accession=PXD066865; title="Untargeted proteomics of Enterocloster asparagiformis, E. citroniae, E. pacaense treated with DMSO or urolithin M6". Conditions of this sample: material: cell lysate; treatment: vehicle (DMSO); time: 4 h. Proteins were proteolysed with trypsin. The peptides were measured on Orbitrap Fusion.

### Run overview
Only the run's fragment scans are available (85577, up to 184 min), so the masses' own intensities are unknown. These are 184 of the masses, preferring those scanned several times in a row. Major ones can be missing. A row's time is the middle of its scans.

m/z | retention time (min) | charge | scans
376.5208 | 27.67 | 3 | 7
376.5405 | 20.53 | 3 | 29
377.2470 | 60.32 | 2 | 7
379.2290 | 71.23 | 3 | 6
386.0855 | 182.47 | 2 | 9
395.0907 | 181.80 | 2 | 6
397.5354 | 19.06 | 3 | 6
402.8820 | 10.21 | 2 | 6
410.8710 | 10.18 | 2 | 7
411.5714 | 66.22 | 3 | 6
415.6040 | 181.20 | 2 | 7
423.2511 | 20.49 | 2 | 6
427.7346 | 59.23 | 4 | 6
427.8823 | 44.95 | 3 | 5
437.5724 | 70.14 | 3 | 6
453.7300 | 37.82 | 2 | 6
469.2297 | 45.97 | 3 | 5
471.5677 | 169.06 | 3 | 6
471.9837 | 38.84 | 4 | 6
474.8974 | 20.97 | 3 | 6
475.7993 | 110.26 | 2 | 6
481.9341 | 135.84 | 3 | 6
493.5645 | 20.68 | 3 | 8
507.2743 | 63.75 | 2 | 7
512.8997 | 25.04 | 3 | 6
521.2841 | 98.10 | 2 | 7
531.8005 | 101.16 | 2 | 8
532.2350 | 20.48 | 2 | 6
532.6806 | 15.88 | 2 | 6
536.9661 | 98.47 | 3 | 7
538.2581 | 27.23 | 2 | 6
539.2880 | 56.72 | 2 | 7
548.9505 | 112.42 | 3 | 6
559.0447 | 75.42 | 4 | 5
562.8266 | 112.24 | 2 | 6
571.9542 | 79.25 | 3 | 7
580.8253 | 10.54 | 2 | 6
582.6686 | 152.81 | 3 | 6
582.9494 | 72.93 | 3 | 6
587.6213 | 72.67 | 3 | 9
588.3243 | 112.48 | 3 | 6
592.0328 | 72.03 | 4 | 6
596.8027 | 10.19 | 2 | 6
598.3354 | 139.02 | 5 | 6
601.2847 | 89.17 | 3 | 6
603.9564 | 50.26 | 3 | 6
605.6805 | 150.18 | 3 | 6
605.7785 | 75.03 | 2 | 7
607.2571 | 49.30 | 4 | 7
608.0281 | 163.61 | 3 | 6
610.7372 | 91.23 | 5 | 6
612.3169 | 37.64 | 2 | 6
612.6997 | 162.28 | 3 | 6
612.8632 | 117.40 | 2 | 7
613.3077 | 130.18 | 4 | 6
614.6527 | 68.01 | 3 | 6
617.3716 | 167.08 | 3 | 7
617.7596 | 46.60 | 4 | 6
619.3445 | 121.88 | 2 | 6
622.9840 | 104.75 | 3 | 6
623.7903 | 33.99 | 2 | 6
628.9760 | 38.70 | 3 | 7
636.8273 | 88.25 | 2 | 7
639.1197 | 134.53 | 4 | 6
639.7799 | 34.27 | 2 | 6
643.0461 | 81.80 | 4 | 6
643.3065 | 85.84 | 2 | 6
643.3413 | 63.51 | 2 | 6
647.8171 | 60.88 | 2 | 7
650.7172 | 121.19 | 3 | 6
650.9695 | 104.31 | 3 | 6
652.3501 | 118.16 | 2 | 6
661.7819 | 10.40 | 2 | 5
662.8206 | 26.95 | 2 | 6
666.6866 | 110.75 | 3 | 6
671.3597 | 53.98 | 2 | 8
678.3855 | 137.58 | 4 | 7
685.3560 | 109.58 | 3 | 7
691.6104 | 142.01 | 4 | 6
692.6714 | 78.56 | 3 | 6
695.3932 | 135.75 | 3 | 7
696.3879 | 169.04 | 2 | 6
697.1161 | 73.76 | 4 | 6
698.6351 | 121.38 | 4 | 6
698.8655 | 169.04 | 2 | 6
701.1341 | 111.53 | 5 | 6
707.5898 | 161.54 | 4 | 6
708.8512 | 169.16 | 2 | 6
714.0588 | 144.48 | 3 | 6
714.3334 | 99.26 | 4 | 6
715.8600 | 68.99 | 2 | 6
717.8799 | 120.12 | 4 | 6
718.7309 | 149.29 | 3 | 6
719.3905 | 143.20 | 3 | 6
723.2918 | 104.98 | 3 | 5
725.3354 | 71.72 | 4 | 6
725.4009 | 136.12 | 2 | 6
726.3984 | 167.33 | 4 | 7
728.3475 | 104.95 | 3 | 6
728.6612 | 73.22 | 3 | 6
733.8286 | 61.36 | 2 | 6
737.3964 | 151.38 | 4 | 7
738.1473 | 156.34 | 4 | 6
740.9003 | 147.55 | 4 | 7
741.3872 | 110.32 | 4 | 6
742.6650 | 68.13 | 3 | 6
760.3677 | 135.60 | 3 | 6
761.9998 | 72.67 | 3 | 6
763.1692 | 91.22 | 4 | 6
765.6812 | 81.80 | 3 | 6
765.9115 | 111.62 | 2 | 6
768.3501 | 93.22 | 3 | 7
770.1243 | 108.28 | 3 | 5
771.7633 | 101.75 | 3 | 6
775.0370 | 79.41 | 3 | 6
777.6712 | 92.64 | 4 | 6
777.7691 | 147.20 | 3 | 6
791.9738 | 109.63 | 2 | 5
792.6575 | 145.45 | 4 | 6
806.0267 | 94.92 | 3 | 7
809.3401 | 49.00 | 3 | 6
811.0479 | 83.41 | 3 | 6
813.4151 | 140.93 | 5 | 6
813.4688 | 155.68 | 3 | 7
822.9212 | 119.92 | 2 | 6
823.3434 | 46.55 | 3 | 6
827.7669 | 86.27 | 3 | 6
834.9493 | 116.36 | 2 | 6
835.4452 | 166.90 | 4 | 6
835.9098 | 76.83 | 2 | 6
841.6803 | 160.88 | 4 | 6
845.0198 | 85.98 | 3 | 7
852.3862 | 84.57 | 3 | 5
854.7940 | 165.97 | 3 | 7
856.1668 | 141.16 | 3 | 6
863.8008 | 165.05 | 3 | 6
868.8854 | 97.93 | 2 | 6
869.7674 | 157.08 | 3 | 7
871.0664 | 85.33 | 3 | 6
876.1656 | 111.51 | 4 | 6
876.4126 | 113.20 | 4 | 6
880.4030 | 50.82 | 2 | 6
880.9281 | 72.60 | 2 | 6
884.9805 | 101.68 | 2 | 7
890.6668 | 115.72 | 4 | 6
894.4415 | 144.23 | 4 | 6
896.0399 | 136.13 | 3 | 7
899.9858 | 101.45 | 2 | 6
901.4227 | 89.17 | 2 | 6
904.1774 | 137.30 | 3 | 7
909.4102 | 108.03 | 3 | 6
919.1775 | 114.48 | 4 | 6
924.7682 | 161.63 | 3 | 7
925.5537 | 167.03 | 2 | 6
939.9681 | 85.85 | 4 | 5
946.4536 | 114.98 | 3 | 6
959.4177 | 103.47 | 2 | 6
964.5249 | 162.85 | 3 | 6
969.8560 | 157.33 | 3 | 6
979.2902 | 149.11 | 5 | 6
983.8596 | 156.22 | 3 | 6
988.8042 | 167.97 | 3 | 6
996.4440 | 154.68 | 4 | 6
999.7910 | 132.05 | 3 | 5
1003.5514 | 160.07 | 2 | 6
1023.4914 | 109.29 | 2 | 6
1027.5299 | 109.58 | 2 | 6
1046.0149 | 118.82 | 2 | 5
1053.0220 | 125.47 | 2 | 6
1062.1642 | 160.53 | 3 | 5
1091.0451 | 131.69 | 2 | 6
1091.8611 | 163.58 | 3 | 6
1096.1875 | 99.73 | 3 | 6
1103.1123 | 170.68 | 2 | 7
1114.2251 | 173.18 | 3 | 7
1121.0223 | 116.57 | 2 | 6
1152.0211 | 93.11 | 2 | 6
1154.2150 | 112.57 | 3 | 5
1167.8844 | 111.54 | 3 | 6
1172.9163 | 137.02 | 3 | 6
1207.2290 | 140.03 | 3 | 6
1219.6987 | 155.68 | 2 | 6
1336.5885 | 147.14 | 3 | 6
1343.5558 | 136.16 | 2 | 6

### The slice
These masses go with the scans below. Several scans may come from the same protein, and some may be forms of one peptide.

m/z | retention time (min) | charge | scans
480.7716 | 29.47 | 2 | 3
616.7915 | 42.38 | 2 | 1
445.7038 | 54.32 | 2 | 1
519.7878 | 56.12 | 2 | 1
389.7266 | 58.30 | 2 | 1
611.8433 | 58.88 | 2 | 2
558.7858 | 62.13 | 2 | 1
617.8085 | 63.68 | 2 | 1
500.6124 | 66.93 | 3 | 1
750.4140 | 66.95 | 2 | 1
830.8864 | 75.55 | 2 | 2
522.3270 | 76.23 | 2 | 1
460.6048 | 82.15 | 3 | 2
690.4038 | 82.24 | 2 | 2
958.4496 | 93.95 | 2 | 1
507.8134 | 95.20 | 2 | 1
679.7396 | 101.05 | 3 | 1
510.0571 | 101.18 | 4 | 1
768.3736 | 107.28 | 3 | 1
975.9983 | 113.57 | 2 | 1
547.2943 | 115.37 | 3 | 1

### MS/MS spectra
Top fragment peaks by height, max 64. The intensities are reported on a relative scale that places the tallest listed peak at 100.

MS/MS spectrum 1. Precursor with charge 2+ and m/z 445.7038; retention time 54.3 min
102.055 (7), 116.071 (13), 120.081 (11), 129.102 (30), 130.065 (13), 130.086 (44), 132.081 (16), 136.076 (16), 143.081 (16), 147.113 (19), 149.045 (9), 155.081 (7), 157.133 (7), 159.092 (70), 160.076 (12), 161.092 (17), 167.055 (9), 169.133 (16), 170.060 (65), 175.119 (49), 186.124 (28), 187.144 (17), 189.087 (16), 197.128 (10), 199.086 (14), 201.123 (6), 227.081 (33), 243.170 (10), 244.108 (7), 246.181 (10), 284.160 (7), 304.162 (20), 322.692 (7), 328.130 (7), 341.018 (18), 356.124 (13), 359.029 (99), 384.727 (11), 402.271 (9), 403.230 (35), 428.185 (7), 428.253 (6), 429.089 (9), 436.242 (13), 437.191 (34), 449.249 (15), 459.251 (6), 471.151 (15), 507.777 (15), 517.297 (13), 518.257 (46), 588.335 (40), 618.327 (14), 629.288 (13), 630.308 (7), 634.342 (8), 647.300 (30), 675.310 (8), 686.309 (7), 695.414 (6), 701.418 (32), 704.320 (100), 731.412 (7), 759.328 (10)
Top hit: WGEDVER (secure)
From: ABC transporter substrate-binding protein (ABID13_002429, A0AA41K751, Enterocloster citroniae)
Peaks accounted for: 175.119: y1, 304.162: y2, 403.230: y3, 518.257: y4, 647.300: y5, 704.320: y6, 244.108: b2, 629.288: y5-H2O, 686.309: y6-H2O, 437.191: p-NH3++, 102.055: immonium E, 159.092: immonium W

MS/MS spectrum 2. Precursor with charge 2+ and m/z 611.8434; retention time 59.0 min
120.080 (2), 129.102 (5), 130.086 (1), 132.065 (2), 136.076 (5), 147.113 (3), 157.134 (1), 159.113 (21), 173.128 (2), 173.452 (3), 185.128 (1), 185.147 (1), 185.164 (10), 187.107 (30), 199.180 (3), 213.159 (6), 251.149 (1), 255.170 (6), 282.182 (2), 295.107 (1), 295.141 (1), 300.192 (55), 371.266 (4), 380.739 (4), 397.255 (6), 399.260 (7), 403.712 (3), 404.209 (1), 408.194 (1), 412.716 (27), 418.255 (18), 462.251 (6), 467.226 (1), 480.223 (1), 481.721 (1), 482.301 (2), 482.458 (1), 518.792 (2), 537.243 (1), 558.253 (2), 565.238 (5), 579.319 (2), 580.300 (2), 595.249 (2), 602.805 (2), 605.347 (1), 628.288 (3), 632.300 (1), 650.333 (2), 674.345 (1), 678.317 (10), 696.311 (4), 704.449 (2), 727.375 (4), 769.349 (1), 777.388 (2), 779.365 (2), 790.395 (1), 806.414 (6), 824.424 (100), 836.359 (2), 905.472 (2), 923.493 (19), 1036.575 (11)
Top hit: SVIVPNTDHLK (secure)
From: UPF0597 protein WMQ36_21230 (WMQ36_21230, A0ABV1DAV3, Enterocloster hominis)
Peaks accounted for: 147.113: y1, 397.255: y3, 727.375: y6, 824.424: y7, 412.716: y7++, 923.493: y8, 462.251: y8++, 1036.575: y9, 518.792: y9++, 187.107: b2, 300.192: b3, 399.260: b4, 129.102: y1-H2O, 130.086: y1-NH3, 806.414: y7-H2O, 403.712: y7-H2O++, 282.182: b3-H2O, 159.113: a2, 371.266: a4, 185.164: internal VI-CO, 213.159: internal VI, 251.149: internal HL, 467.226: internal TDHL, 565.238: internal PNTDH, 678.317: internal PNTDHL

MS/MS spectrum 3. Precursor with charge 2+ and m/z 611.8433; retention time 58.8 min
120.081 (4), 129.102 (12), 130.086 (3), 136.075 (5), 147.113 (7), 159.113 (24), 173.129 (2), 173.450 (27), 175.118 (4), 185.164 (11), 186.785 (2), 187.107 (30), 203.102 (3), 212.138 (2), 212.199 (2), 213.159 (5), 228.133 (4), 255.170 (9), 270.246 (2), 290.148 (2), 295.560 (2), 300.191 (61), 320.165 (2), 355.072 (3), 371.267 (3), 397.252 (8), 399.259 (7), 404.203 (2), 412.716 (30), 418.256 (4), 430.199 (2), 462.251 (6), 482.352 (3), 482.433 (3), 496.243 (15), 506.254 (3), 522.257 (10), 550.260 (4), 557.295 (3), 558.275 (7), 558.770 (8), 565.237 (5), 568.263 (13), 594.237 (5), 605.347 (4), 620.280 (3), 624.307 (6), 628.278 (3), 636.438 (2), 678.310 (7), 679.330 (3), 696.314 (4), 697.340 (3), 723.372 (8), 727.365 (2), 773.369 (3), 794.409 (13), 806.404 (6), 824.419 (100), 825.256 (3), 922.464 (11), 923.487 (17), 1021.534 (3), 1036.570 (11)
The same precursor as scan 2 and at about the same time. The peaks in common include that scan's y1, y3, y6, y7, y7++, y8, y8++ and y9.
Top hit: SVIVPNTDHLK (secure)
From: UPF0597 protein WMQ36_21230 (WMQ36_21230, A0ABV1DAV3, Enterocloster hominis)
Peaks accounted for: 147.113: y1, 397.252: y3, 727.365: y6, 824.419: y7, 412.716: y7++, 923.487: y8, 462.251: y8++, 1036.570: y9, 187.107: b2, 300.191: b3, 399.259: b4, 129.102: y1-H2O, 130.086: y1-NH3, 806.404: y7-H2O, 404.203: y7-NH3++, 159.113: a2, 371.267: a4, 185.164: internal VI-CO, 213.159: internal VI, 565.237: internal PNTDH

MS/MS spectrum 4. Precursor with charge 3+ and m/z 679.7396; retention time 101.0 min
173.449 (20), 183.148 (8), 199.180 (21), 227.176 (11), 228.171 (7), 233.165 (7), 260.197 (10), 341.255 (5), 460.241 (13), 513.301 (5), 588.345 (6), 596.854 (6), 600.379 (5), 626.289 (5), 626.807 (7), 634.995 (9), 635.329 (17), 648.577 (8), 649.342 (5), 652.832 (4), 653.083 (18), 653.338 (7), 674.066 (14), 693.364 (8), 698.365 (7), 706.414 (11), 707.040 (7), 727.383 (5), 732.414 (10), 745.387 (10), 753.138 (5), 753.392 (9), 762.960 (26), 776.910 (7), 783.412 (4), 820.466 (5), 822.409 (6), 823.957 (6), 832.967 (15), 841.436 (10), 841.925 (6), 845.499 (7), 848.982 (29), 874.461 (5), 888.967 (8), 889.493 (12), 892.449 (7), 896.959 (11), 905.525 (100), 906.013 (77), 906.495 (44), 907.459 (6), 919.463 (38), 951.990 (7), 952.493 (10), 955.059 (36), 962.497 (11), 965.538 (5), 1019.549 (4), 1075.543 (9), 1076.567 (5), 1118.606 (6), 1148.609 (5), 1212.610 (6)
Top hit: KVLGDLPDRVVIGASGSIIK (secure)
From: UPF0597 protein WMQ36_21230 (WMQ36_21230, A0ABV1DAV3, Enterocloster hominis)
Peaks accounted for: 260.197: y2, 732.414: y8, 845.499: y9, 600.379: y12++, 706.414: y14++, 762.960: y15++, 820.466: y16++, 848.982: y17++, 905.525: y18++, 955.059: y19++, 228.171: b2, 341.255: b3, 513.301: b5, 596.854: b11++, 832.967: b17++, 588.345: b11-NH3++, 823.957: b17-H2O++, 674.066: p-NH3+++
Likely interfering peptide: ILEEVAGLHGVPEGAYNIR (3+, m/z 679.70): 227.176: b2, 693.364: y6, 822.409: y7, 919.463: y8, 1019.549: b10, 1212.610: y11

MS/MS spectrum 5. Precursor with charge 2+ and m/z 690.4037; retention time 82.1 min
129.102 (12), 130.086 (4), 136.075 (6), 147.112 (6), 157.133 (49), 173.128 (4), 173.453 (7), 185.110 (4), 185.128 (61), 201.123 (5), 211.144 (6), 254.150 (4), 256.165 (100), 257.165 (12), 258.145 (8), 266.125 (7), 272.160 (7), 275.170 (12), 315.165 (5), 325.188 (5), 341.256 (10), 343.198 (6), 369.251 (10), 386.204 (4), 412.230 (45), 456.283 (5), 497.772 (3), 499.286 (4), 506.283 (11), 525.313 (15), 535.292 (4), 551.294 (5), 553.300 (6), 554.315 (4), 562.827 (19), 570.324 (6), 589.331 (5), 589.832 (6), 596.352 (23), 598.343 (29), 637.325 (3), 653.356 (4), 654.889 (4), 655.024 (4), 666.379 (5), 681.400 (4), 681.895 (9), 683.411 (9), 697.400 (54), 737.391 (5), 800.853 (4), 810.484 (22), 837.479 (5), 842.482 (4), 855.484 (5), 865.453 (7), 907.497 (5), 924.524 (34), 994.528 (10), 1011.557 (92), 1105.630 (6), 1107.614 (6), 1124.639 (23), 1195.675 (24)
Top hit: ALALSNLTAIHQK (secure)
From: UPF0597 protein WMQ36_21230 (WMQ36_21230, A0ABV1DAV3, Enterocloster hominis)
Peaks accounted for: 147.112: y1, 275.170: y2, 412.230: y3, 525.313: y4, 596.352: y5, 697.400: y6, 810.484: y7, 924.524: y8, 1011.557: y9, 506.283: y9++, 1124.639: y10, 562.827: y10++, 1195.675: y11, 598.343: y11++, 654.889: y12++, 185.128: b2, 256.165: b3, 369.251: b4, 456.283: b5, 570.324: b6, 683.411: b7, 855.484: b9, 1105.630: b11, 129.102: y1-H2O, 130.086: y1-NH3, 258.145: y2-NH3, 907.497: y8-NH3, 994.528: y9-NH3, 497.772: y9-NH3++, 1107.614: y10-NH3, 554.315: y10-NH3++, 589.331: y11-H2O++, 589.832: y11-NH3++, 553.300: b6-NH3, 666.379: b7-NH3, 837.479: b9-H2O, 157.133: a2, 341.256: a4, 681.400: p-H2O++, 681.895: p-NH3++, 173.128: internal LS-CO, 201.123: internal LS, 254.150: internal ALS-H2O, 266.125: internal HQ, 272.160: internal ALS, 315.165: internal LSN, 386.204: internal ALSN

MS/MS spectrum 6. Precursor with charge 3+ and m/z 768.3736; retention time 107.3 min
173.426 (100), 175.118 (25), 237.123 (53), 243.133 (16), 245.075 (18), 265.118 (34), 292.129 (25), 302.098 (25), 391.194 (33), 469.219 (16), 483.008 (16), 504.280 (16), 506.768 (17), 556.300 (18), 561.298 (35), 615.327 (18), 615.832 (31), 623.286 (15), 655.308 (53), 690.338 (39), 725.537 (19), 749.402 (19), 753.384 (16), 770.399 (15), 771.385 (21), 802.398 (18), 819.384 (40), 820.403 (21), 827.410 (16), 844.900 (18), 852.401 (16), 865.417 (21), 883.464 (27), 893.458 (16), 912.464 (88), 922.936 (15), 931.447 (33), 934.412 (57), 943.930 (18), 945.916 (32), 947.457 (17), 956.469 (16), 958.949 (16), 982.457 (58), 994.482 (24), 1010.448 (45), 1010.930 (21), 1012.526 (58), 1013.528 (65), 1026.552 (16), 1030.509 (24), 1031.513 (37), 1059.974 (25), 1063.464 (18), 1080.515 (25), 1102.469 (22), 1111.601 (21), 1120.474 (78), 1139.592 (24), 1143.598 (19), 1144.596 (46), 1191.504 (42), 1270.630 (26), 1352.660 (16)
Top hit: DGEVLKQIEVAGEDEEGLTDR at M+1 (secure)
From: UPF0597 protein WMQ36_21230 (WMQ36_21230, A0ABV1DAV3, Enterocloster hominis)
Peaks accounted for: 175.118: y1, 391.194: y3, 504.280: y4, 561.298: y5, 690.338: y6, 819.384: y7, 934.412: y8, 1063.464: y9, 1120.474: y10, 1191.504: y11, 302.098: b3, 770.399: b7, 1012.526: b9, 506.768: b9++, 1111.601: b10, 556.300: b10++, 956.469: b18++, 1102.469: y10-H2O, 753.384: b7-NH3, 947.457: b18-H2O++, 1013.528: b9 isotope

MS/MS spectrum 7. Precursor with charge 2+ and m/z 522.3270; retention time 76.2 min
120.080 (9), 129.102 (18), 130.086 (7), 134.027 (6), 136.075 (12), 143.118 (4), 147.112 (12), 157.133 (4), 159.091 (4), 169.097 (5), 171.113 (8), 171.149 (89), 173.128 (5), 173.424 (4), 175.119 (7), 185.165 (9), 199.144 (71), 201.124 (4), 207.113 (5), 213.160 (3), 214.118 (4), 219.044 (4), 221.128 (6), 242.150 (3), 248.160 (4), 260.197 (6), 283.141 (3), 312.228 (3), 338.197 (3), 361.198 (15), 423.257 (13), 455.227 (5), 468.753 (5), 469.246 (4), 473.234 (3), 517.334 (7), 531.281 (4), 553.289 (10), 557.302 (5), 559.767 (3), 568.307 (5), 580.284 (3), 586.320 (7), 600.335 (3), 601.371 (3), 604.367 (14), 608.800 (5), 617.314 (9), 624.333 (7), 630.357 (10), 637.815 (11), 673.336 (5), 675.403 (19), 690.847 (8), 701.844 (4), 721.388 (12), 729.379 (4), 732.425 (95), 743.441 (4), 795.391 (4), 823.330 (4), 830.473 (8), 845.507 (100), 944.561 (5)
Against scan 4, the neutral mass is about 993.56 Da lighter. The peaks in common include that scan's y2, y8 and y9.
Top hit: VVIGASGSIIK (secure)
From: UPF0597 protein WMQ36_21230 (WMQ36_21230, A0ABV1DAV3, Enterocloster hominis)
Peaks accounted for: 147.112: y1, 260.197: y2, 517.334: y5, 604.367: y6, 675.403: y7, 732.425: y8, 845.507: y9, 423.257: y9++, 199.144: b2, 312.228: b3, 129.102: y1-H2O, 130.086: y1-NH3, 171.149: a2, 143.118: internal IG-CO, 171.113: internal IG, 173.128: internal SI-CO, 185.165: internal VI-CO, 201.124: internal SI, 213.160: internal VI, 242.150: internal IGA

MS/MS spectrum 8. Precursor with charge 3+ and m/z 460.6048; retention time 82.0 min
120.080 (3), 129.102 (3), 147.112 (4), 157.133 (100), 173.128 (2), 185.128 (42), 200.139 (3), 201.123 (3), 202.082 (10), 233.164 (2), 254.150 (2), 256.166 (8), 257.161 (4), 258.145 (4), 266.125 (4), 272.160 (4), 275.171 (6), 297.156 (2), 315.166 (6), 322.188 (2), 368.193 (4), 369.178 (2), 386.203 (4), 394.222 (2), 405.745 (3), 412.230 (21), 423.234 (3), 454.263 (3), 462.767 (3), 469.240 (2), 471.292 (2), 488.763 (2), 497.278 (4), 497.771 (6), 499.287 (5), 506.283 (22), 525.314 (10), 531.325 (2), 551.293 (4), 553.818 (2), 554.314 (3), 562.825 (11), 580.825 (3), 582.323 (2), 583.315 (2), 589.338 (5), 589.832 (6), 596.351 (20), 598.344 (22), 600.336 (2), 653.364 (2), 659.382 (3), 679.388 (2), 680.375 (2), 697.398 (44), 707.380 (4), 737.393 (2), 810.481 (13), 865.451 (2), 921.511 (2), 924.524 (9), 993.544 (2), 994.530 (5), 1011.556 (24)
Same neutral mass as scan 5, at another charge and at about the same time. The peaks in common include scan 5's y5, y6, y7, y8, y9, y9++, y10++ and y11++.
Top hit: ALALSNLTAIHQK (secure)
From: UPF0597 protein WMQ36_21230 (WMQ36_21230, A0ABV1DAV3, Enterocloster hominis)
Peaks accounted for: 147.112: y1, 275.171: y2, 412.230: y3, 525.314: y4, 596.351: y5, 697.398: y6, 810.481: y7, 405.745: y7++, 924.524: y8, 462.767: y8++, 1011.556: y9, 506.283: y9++, 562.825: y10++, 598.344: y11++, 185.128: b2, 256.166: b3, 129.102: y1-H2O, 257.161: y2-H2O, 258.145: y2-NH3, 394.222: y3-H2O, 679.388: y6-H2O, 680.375: y6-NH3, 993.544: y9-H2O, 994.530: y9-NH3, 497.278: y9-H2O++, 497.771: y9-NH3++, 553.818: y10-H2O++, 554.314: y10-NH3++, 589.338: y11-H2O++, 589.832: y11-NH3++, 157.133: a2, 173.128: internal LS-CO, 201.123: internal LS, 202.082: internal SN, 254.150: internal ALS-H2O, 266.125: internal HQ, 272.160: internal ALS, 297.156: internal LSN-H2O, 315.166: internal LSN, 322.188: internal AIH, 386.203: internal ALSN, 423.234: internal TAIH

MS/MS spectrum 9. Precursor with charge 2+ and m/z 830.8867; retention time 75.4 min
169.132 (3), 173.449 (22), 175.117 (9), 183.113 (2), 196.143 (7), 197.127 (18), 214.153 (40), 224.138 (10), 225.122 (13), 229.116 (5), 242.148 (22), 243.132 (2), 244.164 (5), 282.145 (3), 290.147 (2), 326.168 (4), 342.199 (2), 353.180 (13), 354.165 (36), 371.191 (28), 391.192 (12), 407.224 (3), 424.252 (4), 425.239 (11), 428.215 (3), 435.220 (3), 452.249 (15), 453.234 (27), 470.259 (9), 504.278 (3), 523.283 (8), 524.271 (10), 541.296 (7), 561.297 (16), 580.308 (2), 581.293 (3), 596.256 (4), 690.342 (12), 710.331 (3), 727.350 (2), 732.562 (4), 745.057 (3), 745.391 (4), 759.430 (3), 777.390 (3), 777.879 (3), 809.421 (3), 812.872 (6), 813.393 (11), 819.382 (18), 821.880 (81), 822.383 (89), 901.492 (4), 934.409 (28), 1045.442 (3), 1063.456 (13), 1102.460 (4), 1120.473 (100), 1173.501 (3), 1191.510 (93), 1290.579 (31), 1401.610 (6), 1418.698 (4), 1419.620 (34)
Top hit: QIEVAGEDEEGLTDR (secure)
From: UPF0597 protein WMQ36_21230 (WMQ36_21230, A0ABV1DAV3, Enterocloster hominis)
Peaks accounted for: 175.117: y1, 290.147: y2, 391.192: y3, 504.278: y4, 561.297: y5, 690.342: y6, 819.382: y7, 934.409: y8, 1063.456: y9, 1120.473: y10, 1191.510: y11, 596.256: y11++, 1290.579: y12, 1419.620: y13, 242.148: b2, 371.191: b3, 470.259: b4, 541.296: b5, 1045.442: y9-H2O, 1102.460: y10-H2O, 1173.501: y11-H2O, 1401.610: y13-H2O, 224.138: b2-H2O, 225.122: b2-NH3, 353.180: b3-H2O, 354.165: b3-NH3, 452.249: b4-H2O, 453.234: b4-NH3, 523.283: b5-H2O, 524.271: b5-NH3, 580.308: b6-H2O, 581.293: b6-NH3, 710.331: b7-NH3, 214.153: a2, 821.880: p-H2O++, 229.116: internal EV, 243.132: internal IE, 342.199: internal IEV, 822.383: p-H2O++ isotope

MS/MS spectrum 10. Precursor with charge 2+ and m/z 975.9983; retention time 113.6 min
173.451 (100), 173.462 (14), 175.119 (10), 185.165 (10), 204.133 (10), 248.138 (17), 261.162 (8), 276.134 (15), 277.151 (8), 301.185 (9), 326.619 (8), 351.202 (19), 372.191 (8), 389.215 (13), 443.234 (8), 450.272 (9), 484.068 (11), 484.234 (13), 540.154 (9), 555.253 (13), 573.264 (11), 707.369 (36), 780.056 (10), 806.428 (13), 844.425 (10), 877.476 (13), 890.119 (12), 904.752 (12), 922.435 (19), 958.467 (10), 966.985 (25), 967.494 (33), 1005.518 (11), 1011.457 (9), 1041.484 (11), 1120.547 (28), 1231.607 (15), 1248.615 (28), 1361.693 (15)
Top hit: QFINSIQDQAVGAEVFGK (secure)
From: Signal recognition particle protein (ffh, C0D9Z5, [Clostridium] asparagiforme)
Peaks accounted for: 204.133: y2, 351.202: y3, 450.272: y4, 707.369: y7, 806.428: y8, 877.476: y9, 1005.518: y10, 1120.547: y11, 1248.615: y12, 1361.693: y13, 276.134: b2, 389.215: b3, 1231.607: y12-NH3, 372.191: b3-NH3, 573.264: b5-NH3, 248.138: a2, 966.985: p-H2O++, 967.494: p-NH3++

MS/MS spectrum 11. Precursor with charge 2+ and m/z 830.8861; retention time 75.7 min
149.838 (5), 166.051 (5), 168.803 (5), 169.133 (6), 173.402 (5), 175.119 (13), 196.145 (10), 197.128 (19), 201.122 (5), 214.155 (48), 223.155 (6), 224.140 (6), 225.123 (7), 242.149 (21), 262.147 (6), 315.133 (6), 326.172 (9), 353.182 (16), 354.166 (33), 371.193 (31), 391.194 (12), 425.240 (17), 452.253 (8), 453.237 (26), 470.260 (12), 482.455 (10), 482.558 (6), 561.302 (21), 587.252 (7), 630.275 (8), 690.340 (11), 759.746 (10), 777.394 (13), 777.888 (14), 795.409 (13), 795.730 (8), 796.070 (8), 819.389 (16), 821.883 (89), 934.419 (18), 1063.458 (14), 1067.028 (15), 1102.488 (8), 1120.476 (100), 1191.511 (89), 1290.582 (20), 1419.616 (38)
The same precursor as scan 9 and at about the same time. Recurring here: that scan's y6, y7, y8, y9, y10, y11, y12 and y13.
Top hit: QIEVAGEDEEGLTDR (secure)
From: UPF0597 protein WMQ36_21230 (WMQ36_21230, A0ABV1DAV3, Enterocloster hominis)
Peaks accounted for: 175.119: y1, 391.194: y3, 561.302: y5, 690.340: y6, 819.389: y7, 934.419: y8, 1063.458: y9, 1120.476: y10, 1191.511: y11, 1290.582: y12, 1419.616: y13, 242.149: b2, 371.193: b3, 470.260: b4, 587.252: y11-H2O++, 224.140: b2-H2O, 225.123: b2-NH3, 353.182: b3-H2O, 354.166: b3-NH3, 452.253: b4-H2O, 453.237: b4-NH3, 214.155: a2, 821.883: p-H2O++

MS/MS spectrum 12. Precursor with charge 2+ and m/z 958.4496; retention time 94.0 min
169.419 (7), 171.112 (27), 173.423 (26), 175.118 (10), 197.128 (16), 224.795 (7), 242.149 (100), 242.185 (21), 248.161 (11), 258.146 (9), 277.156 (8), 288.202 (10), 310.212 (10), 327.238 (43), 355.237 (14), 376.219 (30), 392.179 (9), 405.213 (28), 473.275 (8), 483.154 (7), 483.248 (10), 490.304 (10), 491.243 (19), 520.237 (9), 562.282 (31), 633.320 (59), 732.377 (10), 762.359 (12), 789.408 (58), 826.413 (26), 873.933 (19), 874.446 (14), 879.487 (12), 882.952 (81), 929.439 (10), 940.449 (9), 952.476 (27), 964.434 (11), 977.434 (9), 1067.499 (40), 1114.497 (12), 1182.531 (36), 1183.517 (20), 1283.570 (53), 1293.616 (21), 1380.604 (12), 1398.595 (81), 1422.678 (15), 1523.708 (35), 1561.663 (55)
Top hit: IGALYDTDDYGVAADGATK (secure)
From: ABC transporter substrate-binding protein (ABID13_002429, A0AA41K751, Enterocloster citroniae)
Peaks accounted for: 248.161: y2, 376.219: y4, 491.243: y5, 562.282: y6, 732.377: y8, 789.408: y9, 952.476: y10, 1067.499: y11, 1182.531: y12, 1398.595: y14, 1561.663: y15, 171.112: b2, 242.149: b3, 355.237: b4, 633.320: b6, 964.434: b9, 1283.570: b12, 1380.604: y14-H2O, 327.238: a4, 277.156: internal LY, 392.179: internal LYD, 405.213: internal GALY

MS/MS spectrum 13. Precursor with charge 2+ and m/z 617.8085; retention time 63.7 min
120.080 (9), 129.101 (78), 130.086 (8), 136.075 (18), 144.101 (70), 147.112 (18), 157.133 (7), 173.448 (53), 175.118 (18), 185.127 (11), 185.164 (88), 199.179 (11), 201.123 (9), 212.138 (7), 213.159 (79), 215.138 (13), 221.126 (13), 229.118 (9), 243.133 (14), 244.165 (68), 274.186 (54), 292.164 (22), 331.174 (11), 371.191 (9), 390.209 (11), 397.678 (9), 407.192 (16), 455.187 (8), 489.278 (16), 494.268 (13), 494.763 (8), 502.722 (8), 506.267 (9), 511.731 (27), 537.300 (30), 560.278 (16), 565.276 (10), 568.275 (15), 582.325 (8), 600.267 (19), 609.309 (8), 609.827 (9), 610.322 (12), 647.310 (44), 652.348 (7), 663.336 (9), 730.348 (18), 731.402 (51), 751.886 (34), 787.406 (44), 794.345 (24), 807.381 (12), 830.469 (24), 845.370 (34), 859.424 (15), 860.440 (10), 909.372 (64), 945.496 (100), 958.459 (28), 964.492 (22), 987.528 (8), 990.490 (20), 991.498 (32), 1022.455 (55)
Top hit: VLLDM[Oxidation]SGNDVR (secure)
From: UPF0597 protein WMQ36_21230 (WMQ36_21230, A0ABV1DAV3, Enterocloster hominis)
Peaks accounted for: 175.118: y1, 274.186: y2, 560.278: y5, 647.310: y6, 794.345: y7, 397.678: y7++, 909.372: y8, 455.187: y8++, 1022.455: y9, 511.731: y9++, 568.275: y10++, 213.159: b2, 730.348: y7-CH4SO, 845.370: y8-CH4SO, 958.459: y9-CH4SO, 502.722: y9-H2O++, 185.164: a2

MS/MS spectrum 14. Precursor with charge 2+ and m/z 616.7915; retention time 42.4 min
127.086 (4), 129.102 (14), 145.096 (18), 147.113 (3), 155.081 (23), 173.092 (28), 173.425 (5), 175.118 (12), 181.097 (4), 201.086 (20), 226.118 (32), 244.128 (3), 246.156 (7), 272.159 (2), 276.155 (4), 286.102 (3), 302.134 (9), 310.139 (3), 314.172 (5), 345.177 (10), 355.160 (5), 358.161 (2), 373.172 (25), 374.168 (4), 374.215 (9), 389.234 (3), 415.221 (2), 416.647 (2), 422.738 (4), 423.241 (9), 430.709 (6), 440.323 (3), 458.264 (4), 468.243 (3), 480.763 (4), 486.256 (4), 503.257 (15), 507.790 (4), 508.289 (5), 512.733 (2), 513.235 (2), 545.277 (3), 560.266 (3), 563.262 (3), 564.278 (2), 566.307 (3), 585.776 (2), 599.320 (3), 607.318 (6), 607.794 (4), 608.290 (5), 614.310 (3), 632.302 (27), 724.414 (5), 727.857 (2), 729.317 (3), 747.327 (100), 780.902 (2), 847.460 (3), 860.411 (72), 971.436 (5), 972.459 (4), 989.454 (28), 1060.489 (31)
Top hit: ATAEIDEEQAR (secure)
From: Signal recognition particle protein (ffh, C0D9Z5, [Clostridium] asparagiforme)
Peaks accounted for: 175.118: y1, 246.156: y2, 374.215: y3, 503.257: y4, 632.302: y5, 747.327: y6, 374.168: y6++, 860.411: y7, 430.709: y7++, 989.454: y8, 1060.489: y9, 173.092: b2, 244.128: b3, 373.172: b4, 486.256: b5, 729.317: y6-H2O, 971.436: y8-H2O, 155.081: b2-H2O, 226.118: b3-H2O, 355.160: b4-H2O, 468.243: b5-H2O, 145.096: a2, 345.177: a4, 458.264: a5, 201.086: internal AE, 302.134: internal TAE, 314.172: internal AEI, 358.161: internal EID, 415.221: internal TAEI

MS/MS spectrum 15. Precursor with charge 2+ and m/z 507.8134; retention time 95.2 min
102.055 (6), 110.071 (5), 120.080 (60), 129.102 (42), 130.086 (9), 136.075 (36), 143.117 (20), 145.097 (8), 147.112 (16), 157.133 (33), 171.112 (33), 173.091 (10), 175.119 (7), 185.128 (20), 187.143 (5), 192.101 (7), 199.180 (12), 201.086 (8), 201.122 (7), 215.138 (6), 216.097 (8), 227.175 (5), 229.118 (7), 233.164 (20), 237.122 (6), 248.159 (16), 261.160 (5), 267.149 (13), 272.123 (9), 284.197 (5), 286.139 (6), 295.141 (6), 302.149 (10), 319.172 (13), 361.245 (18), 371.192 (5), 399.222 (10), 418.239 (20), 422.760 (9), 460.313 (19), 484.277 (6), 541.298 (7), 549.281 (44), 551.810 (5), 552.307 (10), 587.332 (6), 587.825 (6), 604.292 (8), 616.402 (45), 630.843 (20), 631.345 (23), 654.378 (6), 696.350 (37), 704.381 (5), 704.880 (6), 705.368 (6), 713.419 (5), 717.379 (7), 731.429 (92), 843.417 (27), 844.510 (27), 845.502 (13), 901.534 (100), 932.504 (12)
Top hit: IGIDGVVLTK (secure)
From: Signal recognition particle protein (ffh, C0D9Z5, [Clostridium] asparagiforme)
Peaks accounted for: 147.112: y1, 248.159: y2, 361.245: y3, 460.313: y4, 616.402: y6, 731.429: y7, 844.510: y8, 422.760: y8++, 901.534: y9, 171.112: b2, 284.197: b3, 399.222: b4, 654.378: b7, 129.102: y1-H2O, 130.086: y1-NH3, 713.419: y7-H2O, 143.117: a2, 272.123: internal DGV, 286.139: internal GID, 371.192: internal DGVV

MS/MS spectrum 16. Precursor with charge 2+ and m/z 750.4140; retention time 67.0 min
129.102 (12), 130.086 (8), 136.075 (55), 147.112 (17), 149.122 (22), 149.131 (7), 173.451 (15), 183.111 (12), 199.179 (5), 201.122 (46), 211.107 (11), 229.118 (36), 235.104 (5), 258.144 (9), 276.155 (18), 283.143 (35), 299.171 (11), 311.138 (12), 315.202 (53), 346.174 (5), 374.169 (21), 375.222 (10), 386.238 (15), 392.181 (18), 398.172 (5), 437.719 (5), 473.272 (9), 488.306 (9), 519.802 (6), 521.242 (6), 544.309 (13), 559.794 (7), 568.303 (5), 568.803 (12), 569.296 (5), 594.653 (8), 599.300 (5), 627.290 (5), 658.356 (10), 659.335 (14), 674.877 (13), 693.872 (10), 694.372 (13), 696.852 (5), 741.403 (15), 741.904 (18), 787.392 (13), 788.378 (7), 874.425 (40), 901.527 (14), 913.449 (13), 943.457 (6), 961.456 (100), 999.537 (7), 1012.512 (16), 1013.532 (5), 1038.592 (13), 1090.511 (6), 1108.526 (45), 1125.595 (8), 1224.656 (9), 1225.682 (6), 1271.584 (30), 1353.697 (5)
Top hit: IANYHTNVVLVEK (secure)
From: UPF0597 protein WMQ36_21230 (WMQ36_21230, A0ABV1DAV3, Enterocloster hominis)
Peaks accounted for: 147.112: y1, 276.155: y2, 375.222: y3, 488.306: y4, 901.527: y8, 1038.592: y9, 519.802: y9++, 658.356: y11++, 693.872: y12++, 299.171: b3, 599.300: b5, 913.449: b8, 1012.512: b9, 1125.595: b10, 1224.656: b11, 1353.697: b12, 129.102: y1-H2O, 130.086: y1-NH3, 258.144: y2-H2O, 741.403: p-H2O++, 741.904: p-NH3++, 136.075: immonium Y, 694.372: y12++ isotope
Likely interfering peptide: EVYFSSQDASAPAK (2+, m/z 750.35): 229.118: b2, 315.202: y3, 386.238: y4, 392.181: b3, 473.272: y5, 544.309: y6, 659.335: y7, 787.392: y8, 874.425: y9, 961.456: y10, 1108.526: y11, 1271.584: y12

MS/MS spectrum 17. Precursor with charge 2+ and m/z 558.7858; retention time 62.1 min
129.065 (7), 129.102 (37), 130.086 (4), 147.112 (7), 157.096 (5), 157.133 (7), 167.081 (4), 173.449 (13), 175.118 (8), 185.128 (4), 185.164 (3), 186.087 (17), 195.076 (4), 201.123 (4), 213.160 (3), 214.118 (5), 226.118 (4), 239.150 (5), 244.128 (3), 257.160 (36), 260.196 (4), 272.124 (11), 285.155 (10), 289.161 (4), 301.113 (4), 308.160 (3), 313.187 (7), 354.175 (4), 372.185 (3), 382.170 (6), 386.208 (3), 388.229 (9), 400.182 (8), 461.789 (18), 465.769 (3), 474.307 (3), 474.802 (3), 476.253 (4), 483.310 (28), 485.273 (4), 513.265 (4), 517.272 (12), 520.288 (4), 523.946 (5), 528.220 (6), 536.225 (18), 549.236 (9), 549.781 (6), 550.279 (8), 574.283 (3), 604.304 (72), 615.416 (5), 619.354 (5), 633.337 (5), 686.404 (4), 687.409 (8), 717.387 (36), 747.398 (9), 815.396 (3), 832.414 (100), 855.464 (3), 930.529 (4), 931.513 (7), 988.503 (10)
Top hit: GAGVDISEVNR (secure)
From: Signal recognition particle protein (ffh, C0D9Z5, [Clostridium] asparagiforme)
Peaks accounted for: 175.118: y1, 289.161: y2, 388.229: y3, 517.272: y4, 604.304: y5, 717.387: y6, 832.414: y7, 988.503: y9, 129.065: b2, 186.087: b3, 285.155: b4, 400.182: b5, 513.265: b6, 382.170: b5-H2O, 257.160: a4, 372.185: a5, 485.273: a6, 549.781: p-H2O++, 129.102: internal GV-CO, 157.096: internal GV, 201.123: internal IS, 214.118: internal VN, 272.124: internal GVD

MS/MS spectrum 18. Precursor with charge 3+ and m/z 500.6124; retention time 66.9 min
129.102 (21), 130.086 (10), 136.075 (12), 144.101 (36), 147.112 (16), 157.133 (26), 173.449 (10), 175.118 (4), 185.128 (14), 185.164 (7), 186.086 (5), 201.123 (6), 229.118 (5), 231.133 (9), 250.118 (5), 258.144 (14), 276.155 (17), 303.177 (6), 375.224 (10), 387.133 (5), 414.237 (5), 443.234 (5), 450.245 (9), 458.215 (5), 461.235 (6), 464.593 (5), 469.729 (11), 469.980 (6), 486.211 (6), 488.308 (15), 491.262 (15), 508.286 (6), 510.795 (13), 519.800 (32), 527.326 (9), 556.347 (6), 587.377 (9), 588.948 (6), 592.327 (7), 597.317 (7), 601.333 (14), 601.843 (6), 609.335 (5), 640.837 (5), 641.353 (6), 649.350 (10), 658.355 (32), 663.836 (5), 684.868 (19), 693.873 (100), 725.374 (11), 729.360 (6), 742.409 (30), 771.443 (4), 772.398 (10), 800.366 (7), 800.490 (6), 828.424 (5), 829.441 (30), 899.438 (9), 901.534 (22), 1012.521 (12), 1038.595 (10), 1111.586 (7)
Same neutral mass as scan 16, at another charge and at about the same time. The peaks in common include that scan's y2, y3, y4, y8, y9, y9++, y11++ and y12++.
Top hit: IANYHTNVVLVEK (secure)
From: UPF0597 protein WMQ36_21230 (WMQ36_21230, A0ABV1DAV3, Enterocloster hominis)
Peaks accounted for: 147.112: y1, 276.155: y2, 375.224: y3, 488.308: y4, 587.377: y5, 800.490: y7, 901.534: y8, 1038.595: y9, 519.800: y9++, 601.333: y10++, 658.355: y11++, 693.873: y12++, 185.128: b2, 1012.521: b9, 129.102: y1-H2O, 130.086: y1-NH3, 258.144: y2-H2O, 510.795: y9-H2O++, 592.327: y10-H2O++, 649.350: y11-H2O++, 684.868: y12-H2O++, 157.133: a2, 186.086: internal AN, 201.123: internal VE-CO, 229.118: internal VE, 414.237: internal TNVV, 486.211: internal ANYH, 136.075: immonium Y

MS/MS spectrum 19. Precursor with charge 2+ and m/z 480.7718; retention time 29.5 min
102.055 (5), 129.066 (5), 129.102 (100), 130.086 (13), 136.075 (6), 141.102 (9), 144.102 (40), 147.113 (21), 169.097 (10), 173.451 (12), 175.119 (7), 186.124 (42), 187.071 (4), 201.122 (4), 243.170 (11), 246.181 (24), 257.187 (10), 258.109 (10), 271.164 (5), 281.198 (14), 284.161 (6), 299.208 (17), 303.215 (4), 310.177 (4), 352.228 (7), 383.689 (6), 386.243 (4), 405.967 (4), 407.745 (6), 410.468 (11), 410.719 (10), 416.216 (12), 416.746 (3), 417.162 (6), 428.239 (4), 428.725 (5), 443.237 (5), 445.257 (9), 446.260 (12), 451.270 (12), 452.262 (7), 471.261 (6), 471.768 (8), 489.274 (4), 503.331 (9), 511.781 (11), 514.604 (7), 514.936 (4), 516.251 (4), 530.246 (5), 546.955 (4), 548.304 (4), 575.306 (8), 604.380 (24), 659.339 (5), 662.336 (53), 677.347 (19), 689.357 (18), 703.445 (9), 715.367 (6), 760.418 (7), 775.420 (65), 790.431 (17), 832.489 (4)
Top hit: GKLSEAEVK (secure)
From: Signal recognition particle protein (ffh, C0D9Z5, [Clostridium] asparagiforme)
Peaks accounted for: 147.113: y1, 246.181: y2, 446.260: y4, 575.306: y5, 662.336: y6, 775.420: y7, 452.262: y8++, 186.124: b2, 299.208: b3, 386.243: b4, 715.367: b7, 129.102: y1-H2O, 130.086: y1-NH3, 169.097: b2-NH3, 281.198: b3-H2O, 471.768: p-H2O++, 417.162: internal SEAE, 102.055: immonium E

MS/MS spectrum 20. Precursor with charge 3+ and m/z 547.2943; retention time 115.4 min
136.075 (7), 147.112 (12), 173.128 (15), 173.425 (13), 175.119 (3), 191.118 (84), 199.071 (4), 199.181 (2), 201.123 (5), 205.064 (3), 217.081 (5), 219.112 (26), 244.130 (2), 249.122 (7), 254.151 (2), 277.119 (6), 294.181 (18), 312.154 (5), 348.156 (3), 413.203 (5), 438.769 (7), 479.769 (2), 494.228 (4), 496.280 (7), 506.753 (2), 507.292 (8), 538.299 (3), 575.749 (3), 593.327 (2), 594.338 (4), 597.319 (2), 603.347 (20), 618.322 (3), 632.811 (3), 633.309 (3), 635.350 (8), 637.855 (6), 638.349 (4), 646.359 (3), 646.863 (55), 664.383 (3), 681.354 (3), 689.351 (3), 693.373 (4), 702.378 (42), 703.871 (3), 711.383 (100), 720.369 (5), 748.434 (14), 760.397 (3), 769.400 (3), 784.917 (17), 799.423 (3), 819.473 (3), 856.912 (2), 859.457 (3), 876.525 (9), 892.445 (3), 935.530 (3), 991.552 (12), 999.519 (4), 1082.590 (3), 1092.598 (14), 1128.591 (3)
Top hit: AFESLTDKLQNVFK (secure)
From: Signal recognition particle protein (ffh, C0D9Z5, [Clostridium] asparagiforme)
Peaks accounted for: 147.112: y1, 294.181: y2, 507.292: y4, 254.151: y4++, 635.350: y5, 748.434: y6, 876.525: y7, 438.769: y7++, 991.552: y8, 496.280: y8++, 1092.598: y9, 603.347: y10++, 646.863: y11++, 711.383: y12++, 784.917: y13++, 219.112: b2, 348.156: b3, 892.445: b8, 618.322: y5-NH3, 594.338: y10-H2O++, 637.855: y11-H2O++, 638.349: y11-NH3++, 702.378: y12-H2O++, 191.118: a2, 173.128: internal SL-CO, 199.071: internal ES-H2O, 201.123: internal SL, 217.081: internal ES, 244.130: internal DK, 249.122: internal FE-CO, 277.119: internal FE

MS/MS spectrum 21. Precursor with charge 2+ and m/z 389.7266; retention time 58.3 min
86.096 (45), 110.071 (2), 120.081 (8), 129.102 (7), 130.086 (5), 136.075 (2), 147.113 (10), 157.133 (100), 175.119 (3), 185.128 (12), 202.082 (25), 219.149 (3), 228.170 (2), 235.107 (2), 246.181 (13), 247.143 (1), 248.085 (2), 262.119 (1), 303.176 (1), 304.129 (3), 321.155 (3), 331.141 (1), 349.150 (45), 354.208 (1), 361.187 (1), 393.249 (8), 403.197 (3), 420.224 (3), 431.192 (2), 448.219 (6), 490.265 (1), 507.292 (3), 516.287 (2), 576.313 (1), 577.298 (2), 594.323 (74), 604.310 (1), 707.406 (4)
Top hit: AISNFVK (secure)
From: TRAP-type C4-dicarboxylate transport system permease small subunit (ABID13_002838, A0ABV2FYU5, Enterocloster citroniae)
Peaks accounted for: 147.113: y1, 246.181: y2, 393.249: y3, 507.292: y4, 594.323: y5, 707.406: y6, 354.208: y6++, 185.128: b2, 129.102: y1-H2O, 130.086: y1-NH3, 228.170: y2-H2O, 490.265: y4-NH3, 576.313: y5-H2O, 577.298: y5-NH3, 157.133: a2, 202.082: internal SN, 219.149: internal FV-CO, 247.143: internal FV, 262.119: internal NF, 331.141: internal SNF-H2O, 349.150: internal SNF, 361.187: internal NFV, 448.219: internal SNFV, 86.096: immonium L/I, 120.081: immonium F

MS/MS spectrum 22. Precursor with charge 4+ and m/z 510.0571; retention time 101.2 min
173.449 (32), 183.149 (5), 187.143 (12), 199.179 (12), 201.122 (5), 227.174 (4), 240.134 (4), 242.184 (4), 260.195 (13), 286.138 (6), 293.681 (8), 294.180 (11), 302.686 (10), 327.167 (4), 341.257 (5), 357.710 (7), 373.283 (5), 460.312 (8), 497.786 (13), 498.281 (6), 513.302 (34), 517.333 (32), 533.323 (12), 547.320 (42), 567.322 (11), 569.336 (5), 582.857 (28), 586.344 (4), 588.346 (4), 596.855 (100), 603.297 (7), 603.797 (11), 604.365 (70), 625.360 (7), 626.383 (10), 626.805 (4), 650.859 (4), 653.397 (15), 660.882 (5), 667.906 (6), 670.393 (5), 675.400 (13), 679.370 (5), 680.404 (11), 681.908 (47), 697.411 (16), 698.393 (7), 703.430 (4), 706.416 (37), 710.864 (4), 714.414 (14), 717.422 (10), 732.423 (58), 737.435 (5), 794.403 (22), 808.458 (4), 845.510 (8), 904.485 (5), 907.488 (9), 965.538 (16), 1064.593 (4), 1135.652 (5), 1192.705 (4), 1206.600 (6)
Same neutral mass as scan 4, in a different charge state and at about the same time. The peaks in common include scan 4's b3, b5, b11++, y2, y8, y9 and y14++.
Top hit: KVLGDLPDRVVIGASGSIIK (secure)
From: UPF0597 protein WMQ36_21230 (WMQ36_21230, A0ABV1DAV3, Enterocloster hominis)
Peaks accounted for: 260.195: y2, 373.283: y3, 187.143: y3++, 460.312: y4, 517.333: y5, 604.365: y6, 302.686: y6++, 675.400: y7, 732.423: y8, 845.510: y9, 706.416: y14++, 341.257: b3, 513.302: b5, 626.383: b6, 497.786: b9++, 547.320: b10++, 1192.705: b11, 596.855: b11++, 653.397: b12++, 681.908: b13++, 717.422: b14++, 242.184: y2-H2O, 293.681: y6-H2O++, 714.414: y8-H2O, 357.710: y8-H2O++, 697.411: y14-H2O++, 588.346: b11-NH3++, 199.179: internal II-CO, 201.122: internal SI, 227.174: internal II, 286.138: internal LGD, 567.322: internal PDRVV, 680.404: internal PDRVVI

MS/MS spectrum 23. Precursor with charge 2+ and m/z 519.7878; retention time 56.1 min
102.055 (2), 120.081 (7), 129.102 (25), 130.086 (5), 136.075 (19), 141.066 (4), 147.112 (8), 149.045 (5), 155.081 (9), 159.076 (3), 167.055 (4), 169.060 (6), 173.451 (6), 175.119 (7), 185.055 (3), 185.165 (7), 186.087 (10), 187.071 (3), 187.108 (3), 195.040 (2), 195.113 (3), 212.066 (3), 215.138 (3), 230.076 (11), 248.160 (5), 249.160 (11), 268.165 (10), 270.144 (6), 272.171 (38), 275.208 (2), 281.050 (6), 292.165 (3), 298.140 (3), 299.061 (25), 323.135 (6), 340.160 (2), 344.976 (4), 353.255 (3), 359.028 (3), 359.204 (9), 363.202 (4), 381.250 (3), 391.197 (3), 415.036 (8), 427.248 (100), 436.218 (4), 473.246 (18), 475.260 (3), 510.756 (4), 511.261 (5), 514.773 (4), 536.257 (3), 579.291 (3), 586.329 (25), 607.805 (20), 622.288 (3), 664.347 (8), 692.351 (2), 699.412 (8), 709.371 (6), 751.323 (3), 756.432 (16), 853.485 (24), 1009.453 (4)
Top hit: ANPGLINPSR (secure)
From: Signal recognition particle protein (ffh, C0D9Z5, [Clostridium] asparagiforme)
Peaks accounted for: 175.119: y1, 359.204: y3, 473.246: y4, 586.329: y5, 699.412: y6, 756.432: y7, 853.485: y8, 427.248: y8++, 186.087: b2, 340.160: b4, 475.260: y9-H2O++, 169.060: b2-NH3, 323.135: b4-NH3, 436.218: b5-NH3, 155.081: internal PG, 268.165: internal PGL, 381.250: internal PGLI

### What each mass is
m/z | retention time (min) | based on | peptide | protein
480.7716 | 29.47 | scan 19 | GKLSEAEVK | ffh
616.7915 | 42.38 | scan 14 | ATAEIDEEQAR | ffh
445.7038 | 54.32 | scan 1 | WGEDVER | ABC transporter substrate-binding protein (A0AA41K751)
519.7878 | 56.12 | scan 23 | ANPGLINPSR | ffh
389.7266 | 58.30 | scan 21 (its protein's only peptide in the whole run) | AISNFVK | TRAP-type C4-dicarboxylate transport system permease small subunit (A0ABV2FYU5) (rests on one peptide)
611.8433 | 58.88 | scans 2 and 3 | SVIVPNTDHLK | UPF0597 protein WMQ36_21230 (A0ABV1DAV3)
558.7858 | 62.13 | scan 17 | GAGVDISEVNR | ffh
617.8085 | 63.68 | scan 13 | VLLDM[Oxidation]SGNDVR | UPF0597 protein WMQ36_21230 (A0ABV1DAV3)
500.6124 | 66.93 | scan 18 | IANYHTNVVLVEK | UPF0597 protein WMQ36_21230 (A0ABV1DAV3)
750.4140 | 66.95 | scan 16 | IANYHTNVVLVEK | UPF0597 protein WMQ36_21230 (A0ABV1DAV3)
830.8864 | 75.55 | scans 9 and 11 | QIEVAGEDEEGLTDR | UPF0597 protein WMQ36_21230 (A0ABV1DAV3)
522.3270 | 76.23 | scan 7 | VVIGASGSIIK | UPF0597 protein WMQ36_21230 (A0ABV1DAV3)
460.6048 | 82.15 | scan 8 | ALALSNLTAIHQK | UPF0597 protein WMQ36_21230 (A0ABV1DAV3)
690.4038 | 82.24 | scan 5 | ALALSNLTAIHQK | UPF0597 protein WMQ36_21230 (A0ABV1DAV3)
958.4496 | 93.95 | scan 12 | IGALYDTDDYGVAADGATK | ABC transporter substrate-binding protein (A0AA41K751)
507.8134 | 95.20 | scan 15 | IGIDGVVLTK | ffh
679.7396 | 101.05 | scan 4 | KVLGDLPDRVVIGASGSIIK | UPF0597 protein WMQ36_21230 (A0ABV1DAV3)
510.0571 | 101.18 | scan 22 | KVLGDLPDRVVIGASGSIIK | UPF0597 protein WMQ36_21230 (A0ABV1DAV3)
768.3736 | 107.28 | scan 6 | DGEVLKQIEVAGEDEEGLTDR at M+1 | UPF0597 protein WMQ36_21230 (A0ABV1DAV3)
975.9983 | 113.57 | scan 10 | QFINSIQDQAVGAEVFGK | ffh
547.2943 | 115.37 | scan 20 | AFESLTDKLQNVFK | ffh

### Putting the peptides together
- Scans 1 and 12: 2 peptides of ABC transporter substrate-binding protein (ABID13_002429, A0AA41K751, Enterocloster citroniae). These scans cover residues 195-213 and 325-331 of its 407 residues.
- Scans 2, 3, 4, 5, 6, 7, 8, 9, 11, 13, 16, 18 and 22: 8 peptides of UPF0597 protein WMQ36_21230 (WMQ36_21230, A0ABV1DAV3, Enterocloster hominis). These scans cover residues 40-59, 63-73, 143-176, 226-236 and 292-304 of its 425 residues.
- Scans 10, 14, 15, 17, 19, 20 and 23: 7 peptides of Signal recognition particle protein (ffh, C0D9Z5, [Clostridium] asparagiforme). These scans cover residues 2-15, 21-29, 51-68, 242-251, 309-319, 390-399 and 406-416 of its 459 residues.